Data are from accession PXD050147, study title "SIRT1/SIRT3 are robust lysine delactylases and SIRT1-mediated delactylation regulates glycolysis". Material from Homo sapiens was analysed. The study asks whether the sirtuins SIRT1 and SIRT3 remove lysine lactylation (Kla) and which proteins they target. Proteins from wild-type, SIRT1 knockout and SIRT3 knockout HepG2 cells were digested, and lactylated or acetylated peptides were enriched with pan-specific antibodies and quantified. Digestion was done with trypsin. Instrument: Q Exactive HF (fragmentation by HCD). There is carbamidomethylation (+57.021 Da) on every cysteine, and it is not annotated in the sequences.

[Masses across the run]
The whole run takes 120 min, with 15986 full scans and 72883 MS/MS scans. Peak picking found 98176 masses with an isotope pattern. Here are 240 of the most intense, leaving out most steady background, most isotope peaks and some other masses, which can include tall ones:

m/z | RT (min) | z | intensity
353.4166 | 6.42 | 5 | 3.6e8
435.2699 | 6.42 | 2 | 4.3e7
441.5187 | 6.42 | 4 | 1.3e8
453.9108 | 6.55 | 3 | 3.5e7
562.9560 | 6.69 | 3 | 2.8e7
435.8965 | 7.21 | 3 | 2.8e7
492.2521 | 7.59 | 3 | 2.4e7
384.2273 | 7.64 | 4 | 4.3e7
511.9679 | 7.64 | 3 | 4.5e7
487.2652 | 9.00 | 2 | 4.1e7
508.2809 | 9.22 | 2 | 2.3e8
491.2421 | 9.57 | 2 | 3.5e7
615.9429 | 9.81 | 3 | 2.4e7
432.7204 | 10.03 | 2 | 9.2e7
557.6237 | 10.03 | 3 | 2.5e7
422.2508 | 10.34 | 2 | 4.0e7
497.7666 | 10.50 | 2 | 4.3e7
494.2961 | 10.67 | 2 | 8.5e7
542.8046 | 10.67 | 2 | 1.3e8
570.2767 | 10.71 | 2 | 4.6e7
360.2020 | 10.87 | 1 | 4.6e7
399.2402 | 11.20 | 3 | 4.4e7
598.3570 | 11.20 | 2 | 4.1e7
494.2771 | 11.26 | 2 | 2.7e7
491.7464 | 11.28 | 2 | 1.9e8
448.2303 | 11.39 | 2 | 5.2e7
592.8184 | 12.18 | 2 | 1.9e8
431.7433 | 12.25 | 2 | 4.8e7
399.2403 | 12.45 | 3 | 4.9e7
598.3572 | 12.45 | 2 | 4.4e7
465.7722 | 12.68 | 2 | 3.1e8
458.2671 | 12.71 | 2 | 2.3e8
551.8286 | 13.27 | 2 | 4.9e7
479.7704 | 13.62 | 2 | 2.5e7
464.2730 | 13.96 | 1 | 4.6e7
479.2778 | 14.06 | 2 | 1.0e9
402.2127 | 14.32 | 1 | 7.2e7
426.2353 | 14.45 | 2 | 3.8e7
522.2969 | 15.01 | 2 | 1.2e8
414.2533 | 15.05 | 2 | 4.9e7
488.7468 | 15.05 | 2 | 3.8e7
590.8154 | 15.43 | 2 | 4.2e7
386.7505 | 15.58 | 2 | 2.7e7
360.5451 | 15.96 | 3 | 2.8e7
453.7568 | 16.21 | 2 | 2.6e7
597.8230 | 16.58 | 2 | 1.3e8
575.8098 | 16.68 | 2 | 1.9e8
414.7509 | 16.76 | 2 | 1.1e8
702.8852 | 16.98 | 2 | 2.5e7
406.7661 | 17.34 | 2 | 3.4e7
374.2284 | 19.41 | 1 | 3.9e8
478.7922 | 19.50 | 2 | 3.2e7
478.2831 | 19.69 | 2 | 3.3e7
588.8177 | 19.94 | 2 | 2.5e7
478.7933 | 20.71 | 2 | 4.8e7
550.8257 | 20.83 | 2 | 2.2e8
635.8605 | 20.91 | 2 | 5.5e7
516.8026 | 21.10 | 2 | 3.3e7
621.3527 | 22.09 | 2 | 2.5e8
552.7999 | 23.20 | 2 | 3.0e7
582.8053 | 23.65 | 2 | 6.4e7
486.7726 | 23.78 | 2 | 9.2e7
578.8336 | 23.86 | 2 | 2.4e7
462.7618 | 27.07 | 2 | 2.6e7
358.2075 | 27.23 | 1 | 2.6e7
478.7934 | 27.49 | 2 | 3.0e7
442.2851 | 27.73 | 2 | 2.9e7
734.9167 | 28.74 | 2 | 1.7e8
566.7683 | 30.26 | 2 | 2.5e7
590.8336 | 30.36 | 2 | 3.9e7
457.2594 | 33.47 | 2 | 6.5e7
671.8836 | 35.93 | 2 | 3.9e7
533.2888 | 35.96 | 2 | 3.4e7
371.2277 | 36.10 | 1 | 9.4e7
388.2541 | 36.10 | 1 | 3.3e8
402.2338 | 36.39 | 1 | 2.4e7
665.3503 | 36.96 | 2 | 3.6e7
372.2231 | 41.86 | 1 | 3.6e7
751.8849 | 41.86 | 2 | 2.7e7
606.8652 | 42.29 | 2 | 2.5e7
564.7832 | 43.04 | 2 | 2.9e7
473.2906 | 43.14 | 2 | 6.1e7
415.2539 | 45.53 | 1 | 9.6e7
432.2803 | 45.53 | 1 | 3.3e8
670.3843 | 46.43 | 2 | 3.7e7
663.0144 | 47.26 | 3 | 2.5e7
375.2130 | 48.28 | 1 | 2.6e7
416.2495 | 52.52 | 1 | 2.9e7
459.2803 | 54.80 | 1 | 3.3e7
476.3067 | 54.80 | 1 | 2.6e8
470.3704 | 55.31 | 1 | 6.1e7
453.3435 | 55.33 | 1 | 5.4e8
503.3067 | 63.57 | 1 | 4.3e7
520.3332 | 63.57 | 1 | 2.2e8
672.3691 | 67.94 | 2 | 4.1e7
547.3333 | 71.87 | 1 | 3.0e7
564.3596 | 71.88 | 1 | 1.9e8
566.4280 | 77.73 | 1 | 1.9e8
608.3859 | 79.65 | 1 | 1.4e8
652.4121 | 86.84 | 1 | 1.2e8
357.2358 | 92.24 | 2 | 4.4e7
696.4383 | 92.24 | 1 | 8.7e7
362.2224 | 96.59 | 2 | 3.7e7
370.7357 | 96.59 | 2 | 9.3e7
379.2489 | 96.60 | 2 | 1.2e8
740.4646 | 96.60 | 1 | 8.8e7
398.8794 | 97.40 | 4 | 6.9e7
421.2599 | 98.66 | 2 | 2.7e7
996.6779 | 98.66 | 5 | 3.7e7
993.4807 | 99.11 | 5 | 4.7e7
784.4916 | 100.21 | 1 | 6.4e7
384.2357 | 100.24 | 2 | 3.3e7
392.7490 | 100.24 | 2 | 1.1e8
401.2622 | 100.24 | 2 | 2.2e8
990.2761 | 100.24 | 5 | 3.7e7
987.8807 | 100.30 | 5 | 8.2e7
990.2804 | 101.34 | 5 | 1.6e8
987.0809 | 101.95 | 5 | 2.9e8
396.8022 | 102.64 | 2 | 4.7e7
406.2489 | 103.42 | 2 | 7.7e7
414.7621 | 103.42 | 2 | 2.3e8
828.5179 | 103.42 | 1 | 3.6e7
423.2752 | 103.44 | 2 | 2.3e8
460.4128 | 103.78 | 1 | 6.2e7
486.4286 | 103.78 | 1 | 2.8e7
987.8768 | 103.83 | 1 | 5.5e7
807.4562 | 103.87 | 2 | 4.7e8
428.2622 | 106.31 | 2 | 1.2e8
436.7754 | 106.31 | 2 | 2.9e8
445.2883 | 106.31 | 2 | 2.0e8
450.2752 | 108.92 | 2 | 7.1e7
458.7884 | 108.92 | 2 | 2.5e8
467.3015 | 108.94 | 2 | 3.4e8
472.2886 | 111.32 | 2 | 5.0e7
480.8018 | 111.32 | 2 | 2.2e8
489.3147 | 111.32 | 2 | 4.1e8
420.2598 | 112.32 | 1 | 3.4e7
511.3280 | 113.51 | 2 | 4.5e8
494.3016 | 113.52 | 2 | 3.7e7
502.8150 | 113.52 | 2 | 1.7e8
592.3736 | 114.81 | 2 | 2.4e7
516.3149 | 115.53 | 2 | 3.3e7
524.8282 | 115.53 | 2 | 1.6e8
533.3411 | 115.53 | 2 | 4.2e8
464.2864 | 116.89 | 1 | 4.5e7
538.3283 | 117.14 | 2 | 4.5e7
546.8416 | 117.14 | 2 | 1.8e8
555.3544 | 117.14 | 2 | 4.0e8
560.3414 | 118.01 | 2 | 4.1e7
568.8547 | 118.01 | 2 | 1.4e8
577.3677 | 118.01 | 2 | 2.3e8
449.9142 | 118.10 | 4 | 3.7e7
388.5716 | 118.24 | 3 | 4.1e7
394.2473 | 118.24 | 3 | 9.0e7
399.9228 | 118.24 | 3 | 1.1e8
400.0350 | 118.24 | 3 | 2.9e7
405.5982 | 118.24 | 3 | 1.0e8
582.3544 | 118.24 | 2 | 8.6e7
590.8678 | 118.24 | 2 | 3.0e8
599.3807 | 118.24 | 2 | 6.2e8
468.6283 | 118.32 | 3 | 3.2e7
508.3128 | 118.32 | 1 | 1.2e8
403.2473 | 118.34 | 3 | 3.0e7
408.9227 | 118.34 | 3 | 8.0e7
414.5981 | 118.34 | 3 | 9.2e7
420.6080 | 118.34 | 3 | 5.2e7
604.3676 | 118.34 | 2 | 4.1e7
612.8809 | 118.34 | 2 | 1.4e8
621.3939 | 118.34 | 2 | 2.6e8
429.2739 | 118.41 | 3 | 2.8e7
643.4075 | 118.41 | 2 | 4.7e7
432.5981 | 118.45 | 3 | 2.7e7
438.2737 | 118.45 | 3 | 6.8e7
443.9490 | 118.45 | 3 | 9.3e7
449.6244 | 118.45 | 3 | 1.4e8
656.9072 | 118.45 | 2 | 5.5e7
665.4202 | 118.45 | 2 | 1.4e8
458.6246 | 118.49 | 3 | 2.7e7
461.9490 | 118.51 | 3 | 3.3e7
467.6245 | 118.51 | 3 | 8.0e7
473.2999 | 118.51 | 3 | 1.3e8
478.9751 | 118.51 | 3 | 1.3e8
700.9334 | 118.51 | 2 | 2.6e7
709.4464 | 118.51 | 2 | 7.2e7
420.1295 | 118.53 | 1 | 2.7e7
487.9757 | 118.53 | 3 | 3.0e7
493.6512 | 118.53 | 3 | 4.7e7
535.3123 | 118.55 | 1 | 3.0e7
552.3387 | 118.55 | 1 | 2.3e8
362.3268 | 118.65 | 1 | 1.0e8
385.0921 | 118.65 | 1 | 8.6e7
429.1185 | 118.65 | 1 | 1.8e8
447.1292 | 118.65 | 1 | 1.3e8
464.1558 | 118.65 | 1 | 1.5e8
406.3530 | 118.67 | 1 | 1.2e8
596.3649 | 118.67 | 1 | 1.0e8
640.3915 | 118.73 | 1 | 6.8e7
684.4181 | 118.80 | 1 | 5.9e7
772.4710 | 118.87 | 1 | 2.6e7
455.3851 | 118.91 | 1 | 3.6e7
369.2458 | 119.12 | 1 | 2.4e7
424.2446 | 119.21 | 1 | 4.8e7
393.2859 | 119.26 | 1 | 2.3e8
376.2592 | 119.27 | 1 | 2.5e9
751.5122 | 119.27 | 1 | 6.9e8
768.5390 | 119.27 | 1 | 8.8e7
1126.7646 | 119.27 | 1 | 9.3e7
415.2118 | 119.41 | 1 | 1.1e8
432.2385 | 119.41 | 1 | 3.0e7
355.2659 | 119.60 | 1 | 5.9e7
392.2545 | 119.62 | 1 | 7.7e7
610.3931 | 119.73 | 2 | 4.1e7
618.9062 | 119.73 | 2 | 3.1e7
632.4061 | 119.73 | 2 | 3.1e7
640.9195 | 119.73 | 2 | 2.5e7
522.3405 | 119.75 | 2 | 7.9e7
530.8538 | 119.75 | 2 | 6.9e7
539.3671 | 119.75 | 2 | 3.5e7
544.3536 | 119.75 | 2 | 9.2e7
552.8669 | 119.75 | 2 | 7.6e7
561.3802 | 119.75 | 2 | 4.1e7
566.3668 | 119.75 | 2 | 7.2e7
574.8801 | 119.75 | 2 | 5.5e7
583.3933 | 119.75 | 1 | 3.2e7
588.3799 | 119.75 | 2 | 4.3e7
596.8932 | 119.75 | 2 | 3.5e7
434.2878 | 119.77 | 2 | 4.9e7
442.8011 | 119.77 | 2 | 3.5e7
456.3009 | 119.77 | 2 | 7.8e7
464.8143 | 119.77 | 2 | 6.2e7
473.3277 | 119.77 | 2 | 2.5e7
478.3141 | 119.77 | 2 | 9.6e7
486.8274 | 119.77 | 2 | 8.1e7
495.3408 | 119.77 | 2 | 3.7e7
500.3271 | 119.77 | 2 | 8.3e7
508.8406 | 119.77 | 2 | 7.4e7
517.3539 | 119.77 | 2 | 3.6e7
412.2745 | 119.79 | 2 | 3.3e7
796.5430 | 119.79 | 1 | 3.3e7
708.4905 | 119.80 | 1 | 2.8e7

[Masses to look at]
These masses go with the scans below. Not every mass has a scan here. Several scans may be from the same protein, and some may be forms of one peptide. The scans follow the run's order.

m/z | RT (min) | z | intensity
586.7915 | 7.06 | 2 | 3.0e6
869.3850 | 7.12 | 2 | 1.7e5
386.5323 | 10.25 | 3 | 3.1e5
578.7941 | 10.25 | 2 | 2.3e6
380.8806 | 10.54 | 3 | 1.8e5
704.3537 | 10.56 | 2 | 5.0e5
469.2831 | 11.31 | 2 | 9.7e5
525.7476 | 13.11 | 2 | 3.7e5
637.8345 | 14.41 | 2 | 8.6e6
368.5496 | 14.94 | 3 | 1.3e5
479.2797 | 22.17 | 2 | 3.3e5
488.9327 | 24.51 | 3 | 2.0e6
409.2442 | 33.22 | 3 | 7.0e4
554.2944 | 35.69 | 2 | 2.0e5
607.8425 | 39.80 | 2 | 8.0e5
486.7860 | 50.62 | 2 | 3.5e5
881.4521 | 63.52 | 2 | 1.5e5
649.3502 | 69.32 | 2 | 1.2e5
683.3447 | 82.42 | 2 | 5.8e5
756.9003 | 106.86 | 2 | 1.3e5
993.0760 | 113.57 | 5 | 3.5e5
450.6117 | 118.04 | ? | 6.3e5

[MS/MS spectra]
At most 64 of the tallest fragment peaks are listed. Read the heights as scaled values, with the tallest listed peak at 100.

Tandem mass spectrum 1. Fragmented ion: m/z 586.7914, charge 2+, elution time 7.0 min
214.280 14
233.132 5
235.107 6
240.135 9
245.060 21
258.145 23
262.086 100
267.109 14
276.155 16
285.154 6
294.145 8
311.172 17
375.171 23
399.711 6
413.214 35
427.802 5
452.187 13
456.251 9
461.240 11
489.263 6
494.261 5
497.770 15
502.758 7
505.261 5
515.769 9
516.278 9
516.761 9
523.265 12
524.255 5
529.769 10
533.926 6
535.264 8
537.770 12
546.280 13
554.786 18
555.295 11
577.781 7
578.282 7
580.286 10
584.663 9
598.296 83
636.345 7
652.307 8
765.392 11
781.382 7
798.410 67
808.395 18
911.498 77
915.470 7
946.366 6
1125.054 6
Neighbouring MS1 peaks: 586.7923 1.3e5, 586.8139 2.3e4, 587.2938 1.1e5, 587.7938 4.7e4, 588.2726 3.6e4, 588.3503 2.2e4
Likeliest peptide: NM(+15.99)LK(+72.02)GQHEK
Confidence: moderate
From: PC4 and SFRS1-interacting protein (PSIP1, O75475), if the peptide is right
Identified fragments:
276.155: y2
413.214: y3
598.296: y5
798.410: y6
399.711: y6^2
911.498: y7
456.251: y7^2
529.769: y8^2
262.086: b2
375.171: b3
258.145: y2-18
523.265: y4-18
580.286: y5-18
781.382: y6-17
497.770: y8-64^2
245.060: b2-17
311.172: b3-64
577.781: p-18^2
578.282: p-17^2
267.109: internal-HE
452.187: internal-GQHE
461.240: internal-M(+15.99)LK(+72.02)

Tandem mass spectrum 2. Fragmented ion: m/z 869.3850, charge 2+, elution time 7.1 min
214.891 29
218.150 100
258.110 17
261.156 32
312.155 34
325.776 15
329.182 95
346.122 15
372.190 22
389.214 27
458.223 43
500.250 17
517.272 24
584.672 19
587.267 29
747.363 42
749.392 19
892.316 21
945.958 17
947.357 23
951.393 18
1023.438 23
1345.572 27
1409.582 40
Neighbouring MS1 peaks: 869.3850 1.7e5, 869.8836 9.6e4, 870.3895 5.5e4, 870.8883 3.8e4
Likeliest peptide: K(+72.02)QEEQM(+15.99)ETEQQNK
Confidence: moderate
From: PC4 and SFRS1-interacting protein (PSIP1, O75475), if the peptide is right
Identified fragments:
261.156: y2
389.214: y3
517.272: y4
747.363: y6
1023.438: y8
1409.582: y11
329.182: b2
458.223: b3
587.267: b4
372.190: y3-17
500.250: y4-17
312.155: b2-17
258.110: internal-QE

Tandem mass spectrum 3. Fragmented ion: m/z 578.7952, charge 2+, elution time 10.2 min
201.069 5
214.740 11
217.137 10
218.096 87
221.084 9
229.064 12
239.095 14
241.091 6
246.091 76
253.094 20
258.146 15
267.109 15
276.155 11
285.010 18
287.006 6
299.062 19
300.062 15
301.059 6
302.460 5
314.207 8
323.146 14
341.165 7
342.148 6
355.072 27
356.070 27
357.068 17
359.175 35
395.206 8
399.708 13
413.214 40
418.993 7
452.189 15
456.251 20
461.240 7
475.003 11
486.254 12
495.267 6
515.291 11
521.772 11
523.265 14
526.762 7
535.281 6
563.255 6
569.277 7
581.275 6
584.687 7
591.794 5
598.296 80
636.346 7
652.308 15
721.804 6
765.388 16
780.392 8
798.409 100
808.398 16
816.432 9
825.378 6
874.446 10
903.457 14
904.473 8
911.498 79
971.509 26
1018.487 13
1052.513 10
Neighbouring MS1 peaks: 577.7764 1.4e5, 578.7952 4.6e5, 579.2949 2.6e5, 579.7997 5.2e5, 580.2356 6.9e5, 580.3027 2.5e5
Likeliest peptide: NMLK(+72.02)GQHEK
Confidence: moderate
From: PC4 and SFRS1-interacting protein (PSIP1, O75475), if the peptide is right
Identified fragments:
276.155: y2
413.214: y3
598.296: y5
798.409: y6
399.708: y6^2
911.498: y7
456.251: y7^2
521.772: y8^2
246.091: b2
359.175: b3
258.146: y2-18
395.206: y3-18
523.265: y4-18
581.275: y5-17
780.392: y6-18
229.064: b2-17
341.165: b3-18
342.148: b3-17
218.096: a2
267.109: internal-HE
314.207: internal-LK(+72.02)
323.146: internal-GQH
452.189: internal-GQHE

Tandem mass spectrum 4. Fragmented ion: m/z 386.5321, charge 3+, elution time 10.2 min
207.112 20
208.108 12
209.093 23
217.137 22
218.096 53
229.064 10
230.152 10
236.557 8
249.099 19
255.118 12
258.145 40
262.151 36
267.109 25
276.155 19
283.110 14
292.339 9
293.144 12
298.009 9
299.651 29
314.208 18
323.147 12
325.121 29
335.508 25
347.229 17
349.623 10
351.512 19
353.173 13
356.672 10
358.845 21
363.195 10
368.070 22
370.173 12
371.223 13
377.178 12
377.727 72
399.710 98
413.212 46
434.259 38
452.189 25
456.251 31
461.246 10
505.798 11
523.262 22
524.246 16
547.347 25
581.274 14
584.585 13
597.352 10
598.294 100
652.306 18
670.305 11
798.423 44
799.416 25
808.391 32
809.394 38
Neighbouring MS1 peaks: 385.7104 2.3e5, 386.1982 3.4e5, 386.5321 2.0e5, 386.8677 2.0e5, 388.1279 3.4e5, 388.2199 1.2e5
Likeliest peptide: NMLK(+72.02)GQHEK at M+1
Confidence: high
From: PC4 and SFRS1-interacting protein (PSIP1, O75475)
Identified fragments:
276.155: y2
413.212: y3
207.112: y3^2
598.294: y5
299.651: y5^2
798.423: y6
399.710: y6^2
456.251: y7^2
258.145: y2-18
523.262: y4-18
524.246: y4-17
581.274: y5-17
229.064: b2-17
218.096: a2
249.099: internal-HE-18
267.109: internal-HE
314.208: internal-LK(+72.02)
323.147: internal-GQH
452.189: internal-GQHE

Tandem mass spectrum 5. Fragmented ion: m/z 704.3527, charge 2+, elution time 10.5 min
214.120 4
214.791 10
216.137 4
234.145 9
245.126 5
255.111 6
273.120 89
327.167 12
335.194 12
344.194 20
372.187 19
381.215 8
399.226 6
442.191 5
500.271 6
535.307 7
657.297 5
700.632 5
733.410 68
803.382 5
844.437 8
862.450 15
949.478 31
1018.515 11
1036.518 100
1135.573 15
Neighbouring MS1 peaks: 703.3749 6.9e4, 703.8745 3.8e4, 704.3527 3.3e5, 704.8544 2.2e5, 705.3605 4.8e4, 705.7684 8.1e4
Likeliest peptide: TGNVSSEPTK(+72.02)TSK
Confidence: high
From: HMG box transcription factor BBX (BBX, Q8WY36)
Identified fragments:
234.145: y2
335.194: y3
535.307: y4
733.410: y6
862.450: y7
949.478: y8
1036.518: y9
1135.573: y10
273.120: b3
372.187: b4
216.137: y2-18
844.437: y7-18
1018.515: y9-18
255.111: b3-18
442.191: b5-17
245.126: a3
344.194: a4
214.120: internal-NV
381.215: internal-PTK(+72.02)-18
399.226: internal-PTK(+72.02)
500.271: internal-PTK(+72.02)T

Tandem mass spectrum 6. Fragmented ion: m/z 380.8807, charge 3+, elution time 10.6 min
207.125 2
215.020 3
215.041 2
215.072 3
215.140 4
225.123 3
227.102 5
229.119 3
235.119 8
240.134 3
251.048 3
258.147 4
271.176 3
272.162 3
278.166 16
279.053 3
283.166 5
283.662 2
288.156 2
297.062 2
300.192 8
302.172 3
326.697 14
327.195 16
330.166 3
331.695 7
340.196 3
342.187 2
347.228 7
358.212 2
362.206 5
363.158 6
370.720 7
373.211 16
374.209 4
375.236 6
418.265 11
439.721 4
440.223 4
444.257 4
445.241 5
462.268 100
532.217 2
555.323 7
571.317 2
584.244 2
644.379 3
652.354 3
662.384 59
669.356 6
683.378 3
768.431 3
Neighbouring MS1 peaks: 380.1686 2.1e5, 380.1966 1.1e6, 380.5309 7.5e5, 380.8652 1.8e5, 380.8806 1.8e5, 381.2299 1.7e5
Likeliest peptide: K(+72.02)EKPNVPEK
Confidence: low
From: HMG box transcription factor BBX (BBX, Q8WY36), if the peptide is right
Identified fragments:
373.211: y3
683.378: y6
342.187: y6^2
330.166: b2
555.323: b4
278.166: b4^2
669.356: b5
768.431: b6
258.147: y2-18
302.172: a2

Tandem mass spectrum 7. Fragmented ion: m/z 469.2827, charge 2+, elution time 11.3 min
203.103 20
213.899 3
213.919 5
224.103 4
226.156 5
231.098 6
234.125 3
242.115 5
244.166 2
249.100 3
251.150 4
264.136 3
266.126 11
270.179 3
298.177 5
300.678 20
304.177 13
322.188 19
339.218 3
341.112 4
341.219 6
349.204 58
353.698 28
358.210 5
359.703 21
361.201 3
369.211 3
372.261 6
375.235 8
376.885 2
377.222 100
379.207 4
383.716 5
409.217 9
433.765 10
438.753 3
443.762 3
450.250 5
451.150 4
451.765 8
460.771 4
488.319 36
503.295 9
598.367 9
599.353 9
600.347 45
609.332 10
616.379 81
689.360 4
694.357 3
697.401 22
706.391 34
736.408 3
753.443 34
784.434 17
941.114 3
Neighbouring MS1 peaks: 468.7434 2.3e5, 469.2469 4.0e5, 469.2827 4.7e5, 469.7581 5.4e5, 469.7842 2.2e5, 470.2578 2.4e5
Likeliest peptide: ALHQLK(+72.02)R
Confidence: high
From: Probable ATP-dependent RNA helicase DHX34 (DHX34, Q14147)
Identified fragments:
375.235: y2
488.319: y3
616.379: y4
753.443: y5
377.222: y5^2
433.765: y6^2
322.188: b3
450.250: b4
358.210: y2-17
598.367: y4-18
599.353: y4-17
736.408: y5-17
304.177: b3-18
460.771: p-17^2
251.150: internal-LH
266.126: internal-HQ
379.207: internal-LHQ

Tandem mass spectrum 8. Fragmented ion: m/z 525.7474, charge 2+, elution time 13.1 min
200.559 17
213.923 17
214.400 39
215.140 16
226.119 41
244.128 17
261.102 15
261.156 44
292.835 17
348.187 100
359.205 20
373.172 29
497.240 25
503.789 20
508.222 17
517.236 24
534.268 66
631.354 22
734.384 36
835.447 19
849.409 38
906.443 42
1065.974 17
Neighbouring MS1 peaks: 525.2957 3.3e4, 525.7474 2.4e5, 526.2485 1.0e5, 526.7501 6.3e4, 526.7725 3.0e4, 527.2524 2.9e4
Likeliest peptide: GSGDK(+72.02)WSNK
Confidence: high
From: HMG box transcription factor BBX (BBX, Q8WY36)
Identified fragments:
261.156: y2
348.187: y3
534.268: y4
734.384: y5
849.409: y6
906.443: y7
497.240: y8^2
244.128: y2-17
517.236: p-17^2
373.172: internal-GDK(+72.02)

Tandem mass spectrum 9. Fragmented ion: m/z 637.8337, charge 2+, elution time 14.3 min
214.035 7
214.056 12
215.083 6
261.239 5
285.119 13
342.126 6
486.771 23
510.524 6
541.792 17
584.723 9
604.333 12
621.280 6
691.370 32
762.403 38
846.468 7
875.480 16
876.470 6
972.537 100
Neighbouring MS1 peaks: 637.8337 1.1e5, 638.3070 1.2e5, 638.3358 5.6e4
Likeliest peptide: SSQPLASK(+72.02)QEK
Confidence: moderate
From: High mobility group protein HMG-I/HMG-Y (HMGA1, P17096), if the peptide is right
Identified fragments:
604.333: y4
691.370: y5
762.403: y6
875.480: y7
972.537: y8
486.771: y8^2
541.792: y9-18^2
285.119: b3-18

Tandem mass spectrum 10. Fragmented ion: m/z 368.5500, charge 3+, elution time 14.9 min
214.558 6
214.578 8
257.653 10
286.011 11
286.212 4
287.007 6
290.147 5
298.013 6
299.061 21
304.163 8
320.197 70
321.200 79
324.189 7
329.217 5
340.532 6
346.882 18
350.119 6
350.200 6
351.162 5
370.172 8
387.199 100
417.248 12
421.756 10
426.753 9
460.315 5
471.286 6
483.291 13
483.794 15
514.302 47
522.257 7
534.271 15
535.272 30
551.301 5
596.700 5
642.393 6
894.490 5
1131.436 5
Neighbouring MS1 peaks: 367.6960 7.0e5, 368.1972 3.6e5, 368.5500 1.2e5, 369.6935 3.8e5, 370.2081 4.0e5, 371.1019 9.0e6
Likeliest peptide: M(+15.99)IK(+72.02)KPLER at M+1
Confidence: moderate
Other contenders: M(+15.99)IKK(+72.02)PLER at M+1 (very low)
The doubt is over which residue is modified.
From: Probable ATP-dependent RNA helicase DDX52 (DDX52, Q9Y2R4), if the peptide is right
Identified fragments for the first candidate:
304.163: y2
417.248: y3
514.302: y4
257.653: y4^2
642.393: y5
421.756: y6^2
346.882: p-64^3

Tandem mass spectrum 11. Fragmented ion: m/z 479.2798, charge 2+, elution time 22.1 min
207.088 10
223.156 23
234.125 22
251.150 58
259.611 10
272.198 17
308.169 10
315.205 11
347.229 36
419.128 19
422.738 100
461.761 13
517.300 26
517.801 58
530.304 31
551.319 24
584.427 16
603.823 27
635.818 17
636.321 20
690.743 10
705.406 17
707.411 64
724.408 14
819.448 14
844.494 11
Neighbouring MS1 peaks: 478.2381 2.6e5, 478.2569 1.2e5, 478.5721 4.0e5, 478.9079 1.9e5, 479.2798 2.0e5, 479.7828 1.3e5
Likeliest peptide: IHGVGFK(+72.02)K
Confidence: moderate
Other contenders: IHGVGFKK(+72.02) (very low)
The doubt is over which residue is modified.
From: Large ribosomal subunit protein eL31 (RPL31, P62899)
Identified fragments for the first candidate:
347.229: y2
551.319: y4
707.411: y6
422.738: y7^2
251.150: b2
308.169: b3
223.156: a2

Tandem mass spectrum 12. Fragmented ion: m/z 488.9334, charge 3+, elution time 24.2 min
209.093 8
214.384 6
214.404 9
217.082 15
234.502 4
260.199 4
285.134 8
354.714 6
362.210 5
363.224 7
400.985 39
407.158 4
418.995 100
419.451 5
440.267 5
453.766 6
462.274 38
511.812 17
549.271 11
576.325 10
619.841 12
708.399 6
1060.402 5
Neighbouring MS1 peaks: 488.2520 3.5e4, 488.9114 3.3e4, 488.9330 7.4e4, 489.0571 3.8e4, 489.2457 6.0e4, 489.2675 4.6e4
Likeliest peptide: EPSEVPTPK(+72.02)RPR
Confidence: very low
From: High mobility group protein HMG-I/HMG-Y (HMGA1, P17096), if the peptide is right
Identified fragments:
363.224: y5^2
462.274: y7^2
511.812: y8^2
576.325: y9^2
619.841: y10^2
354.714: y5-17^2
453.766: y7-17^2
209.093: b2-18

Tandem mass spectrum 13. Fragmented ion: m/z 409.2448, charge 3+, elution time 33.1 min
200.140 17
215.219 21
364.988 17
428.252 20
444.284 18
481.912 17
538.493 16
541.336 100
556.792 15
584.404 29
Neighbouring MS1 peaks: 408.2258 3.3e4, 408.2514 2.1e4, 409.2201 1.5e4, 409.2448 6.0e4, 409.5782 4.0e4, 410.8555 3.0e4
Likeliest peptide: GSILDAKPPK(+72.02)K
Confidence: very low
From: HMG box transcription factor BBX (BBX, Q8WY36), if the peptide is right
Identified fragments:
444.284: y3
541.336: y4
428.252: y7^2
200.140: internal-AK

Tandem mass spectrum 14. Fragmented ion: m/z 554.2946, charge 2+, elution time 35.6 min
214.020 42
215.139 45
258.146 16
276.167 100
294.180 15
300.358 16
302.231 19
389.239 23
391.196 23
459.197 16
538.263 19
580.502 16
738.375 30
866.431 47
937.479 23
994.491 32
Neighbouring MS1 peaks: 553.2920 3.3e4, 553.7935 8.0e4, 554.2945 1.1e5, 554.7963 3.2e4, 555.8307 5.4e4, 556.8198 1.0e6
Likeliest peptide: LGAGAK(+72.02)FDTR
Confidence: moderate
From: Probable ATP-dependent RNA helicase DDX52 (DDX52, Q9Y2R4), if the peptide is right
Identified fragments:
276.167: y2
391.196: y3
538.263: y4
738.375: y5
866.431: y7
937.479: y8
994.491: y9

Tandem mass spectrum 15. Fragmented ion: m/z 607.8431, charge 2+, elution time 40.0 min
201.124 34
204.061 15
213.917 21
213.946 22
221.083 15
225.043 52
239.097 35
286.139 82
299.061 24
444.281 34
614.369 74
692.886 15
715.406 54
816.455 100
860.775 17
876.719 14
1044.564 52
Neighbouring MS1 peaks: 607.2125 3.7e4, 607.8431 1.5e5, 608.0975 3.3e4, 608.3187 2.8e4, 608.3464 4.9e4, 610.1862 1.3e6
Likeliest peptide: AVDITTPK(+72.02)AAR
Confidence: high
From: PC4 and SFRS1-interacting protein (PSIP1, O75475)
Identified fragments:
715.406: y6
816.455: y7
1044.564: y9
286.139: b3

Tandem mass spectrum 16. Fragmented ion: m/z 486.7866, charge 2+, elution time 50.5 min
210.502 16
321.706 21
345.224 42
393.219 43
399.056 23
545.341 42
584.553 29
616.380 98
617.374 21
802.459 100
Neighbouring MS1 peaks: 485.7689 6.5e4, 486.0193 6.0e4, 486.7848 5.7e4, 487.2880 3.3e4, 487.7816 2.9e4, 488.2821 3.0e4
Likeliest peptide: AVWAK(+72.02)GIR
Confidence: moderate
From: Large ribosomal subunit protein eL31 (RPL31, P62899), if the peptide is right
Identified fragments:
345.224: y3
545.341: y4
616.380: y5
802.459: y6
393.219: y6-17^2

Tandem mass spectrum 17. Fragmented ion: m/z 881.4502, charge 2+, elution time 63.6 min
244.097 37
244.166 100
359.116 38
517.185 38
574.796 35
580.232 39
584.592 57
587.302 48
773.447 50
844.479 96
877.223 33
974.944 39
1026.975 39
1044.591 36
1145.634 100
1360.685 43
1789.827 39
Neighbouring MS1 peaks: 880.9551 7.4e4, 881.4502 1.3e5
Likeliest peptide: ASNEDVTK(+72.02)AVDITTPK at M+1
Confidence: low
From: PC4 and SFRS1-interacting protein (PSIP1, O75475), if the peptide is right
Identified fragments:
244.166: y2
773.447: y7
844.479: y8
1044.591: y9
1145.634: y10
517.185: b5

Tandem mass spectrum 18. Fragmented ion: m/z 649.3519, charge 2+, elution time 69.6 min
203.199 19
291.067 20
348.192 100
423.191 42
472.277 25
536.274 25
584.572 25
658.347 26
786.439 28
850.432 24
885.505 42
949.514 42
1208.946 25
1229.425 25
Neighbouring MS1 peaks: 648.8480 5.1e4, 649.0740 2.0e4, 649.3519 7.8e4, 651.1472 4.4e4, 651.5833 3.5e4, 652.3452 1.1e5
Likeliest peptide: FK(+72.02)VSQVIM(+15.99)EK at M+1
Confidence: low
From: PC4 and SFRS1-interacting protein (PSIP1, O75475), if the peptide is right
Identified fragments:
423.191: y3
536.274: y4
850.432: y7
949.514: y8
348.192: b2
472.277: y4-64
786.439: y7-64
885.505: y8-64

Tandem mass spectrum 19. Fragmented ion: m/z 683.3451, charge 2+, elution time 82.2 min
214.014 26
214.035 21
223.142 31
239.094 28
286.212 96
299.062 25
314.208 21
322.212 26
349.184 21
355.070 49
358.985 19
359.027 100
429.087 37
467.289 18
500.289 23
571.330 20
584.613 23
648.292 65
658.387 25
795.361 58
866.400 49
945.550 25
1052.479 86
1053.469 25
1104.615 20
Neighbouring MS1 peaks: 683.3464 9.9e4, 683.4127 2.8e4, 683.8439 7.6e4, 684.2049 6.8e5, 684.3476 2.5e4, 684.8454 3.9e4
Likeliest peptide: K(+72.02)LWAFPSDSSR
Confidence: high
From: HMG box transcription factor BBX (BBX, Q8WY36)
Identified fragments:
349.184: y3
648.292: y6
795.361: y7
866.400: y8
1052.479: y9
314.208: b2
500.289: b3
571.330: b4
286.212: a2

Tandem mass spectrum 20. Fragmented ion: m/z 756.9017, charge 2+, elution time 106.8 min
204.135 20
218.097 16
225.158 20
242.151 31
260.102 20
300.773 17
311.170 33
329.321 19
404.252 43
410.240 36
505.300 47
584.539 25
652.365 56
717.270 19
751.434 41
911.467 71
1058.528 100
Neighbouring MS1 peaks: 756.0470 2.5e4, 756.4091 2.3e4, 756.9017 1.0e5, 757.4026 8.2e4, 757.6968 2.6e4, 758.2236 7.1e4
Likeliest peptide: GLANVFCVFTK(+72.02)GK
Confidence: moderate
From: Tumor necrosis factor alpha-induced protein 2 (TNFAIP2, Q03169), if the peptide is right
Identified fragments:
204.135: y2
404.252: y3
505.300: y4
652.365: y5
751.434: y6
911.467: y7
1058.528: y8
242.151: b3

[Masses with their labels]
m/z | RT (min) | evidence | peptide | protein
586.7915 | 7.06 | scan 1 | NM(+15.99)LK(+72.02)GQHEK (uncertain) | PSIP1, if the peptide is right
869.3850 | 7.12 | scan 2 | K(+72.02)QEEQM(+15.99)ETEQQNK (uncertain) | PSIP1, if the peptide is right
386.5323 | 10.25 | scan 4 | NMLK(+72.02)GQHEK at M+1 | PSIP1
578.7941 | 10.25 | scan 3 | NMLK(+72.02)GQHEK (uncertain) | PSIP1, if the peptide is right
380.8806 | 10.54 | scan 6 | K(+72.02)EKPNVPEK (only a guess) | BBX, if the peptide is right
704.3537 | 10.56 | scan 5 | TGNVSSEPTK(+72.02)TSK | BBX
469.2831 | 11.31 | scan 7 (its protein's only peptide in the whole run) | ALHQLK(+72.02)R | DHX34 (rests on one peptide)
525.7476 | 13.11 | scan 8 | GSGDK(+72.02)WSNK | BBX
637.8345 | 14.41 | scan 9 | SSQPLASK(+72.02)QEK (uncertain) | HMGA1, if the peptide is right
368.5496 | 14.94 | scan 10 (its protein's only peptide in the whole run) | M(+15.99)IK(+72.02)KPLER at M+1 (uncertain) | DDX52, if the peptide is right (rests on one peptide)
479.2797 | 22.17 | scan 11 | IHGVGFK(+72.02)K (site uncertain) | RPL31
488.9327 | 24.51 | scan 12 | EPSEVPTPK(+72.02)RPR (only a guess) | HMGA1, if the peptide is right
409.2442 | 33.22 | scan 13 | GSILDAKPPK(+72.02)K (only a guess) | BBX, if the peptide is right
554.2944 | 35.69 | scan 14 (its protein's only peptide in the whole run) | LGAGAK(+72.02)FDTR (uncertain) | DDX52, if the peptide is right (rests on one peptide)
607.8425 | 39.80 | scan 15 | AVDITTPK(+72.02)AAR | PSIP1
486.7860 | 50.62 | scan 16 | AVWAK(+72.02)GIR (uncertain) | RPL31, if the peptide is right
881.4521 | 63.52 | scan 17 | ASNEDVTK(+72.02)AVDITTPK at M+1 (only a guess) | PSIP1, if the peptide is right
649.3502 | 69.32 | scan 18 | FK(+72.02)VSQVIM(+15.99)EK at M+1 (only a guess) | PSIP1, if the peptide is right
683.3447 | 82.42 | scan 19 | K(+72.02)LWAFPSDSSR | BBX
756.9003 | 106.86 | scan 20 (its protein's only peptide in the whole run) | GLANVFCVFTK(+72.02)GK (uncertain) | TNFAIP2, if the peptide is right (rests on one peptide)
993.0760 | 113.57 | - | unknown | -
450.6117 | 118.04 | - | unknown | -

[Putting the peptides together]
- Scans 4 and 15: 2 peptides of PC4 and SFRS1-interacting protein (PSIP1, O75475). These scans cover residues 136-146 and 301-309 of its 530 residues. Scans 1, 2, 3, 17 and 18 may belong here too.
- Scans 5, 8 and 19: 3 peptides of HMG box transcription factor BBX (BBX, Q8WY36). These scans cover residues 169-179, 722-734 and 765-773 of its 941 residues. Scans 6 and 13 may belong here too.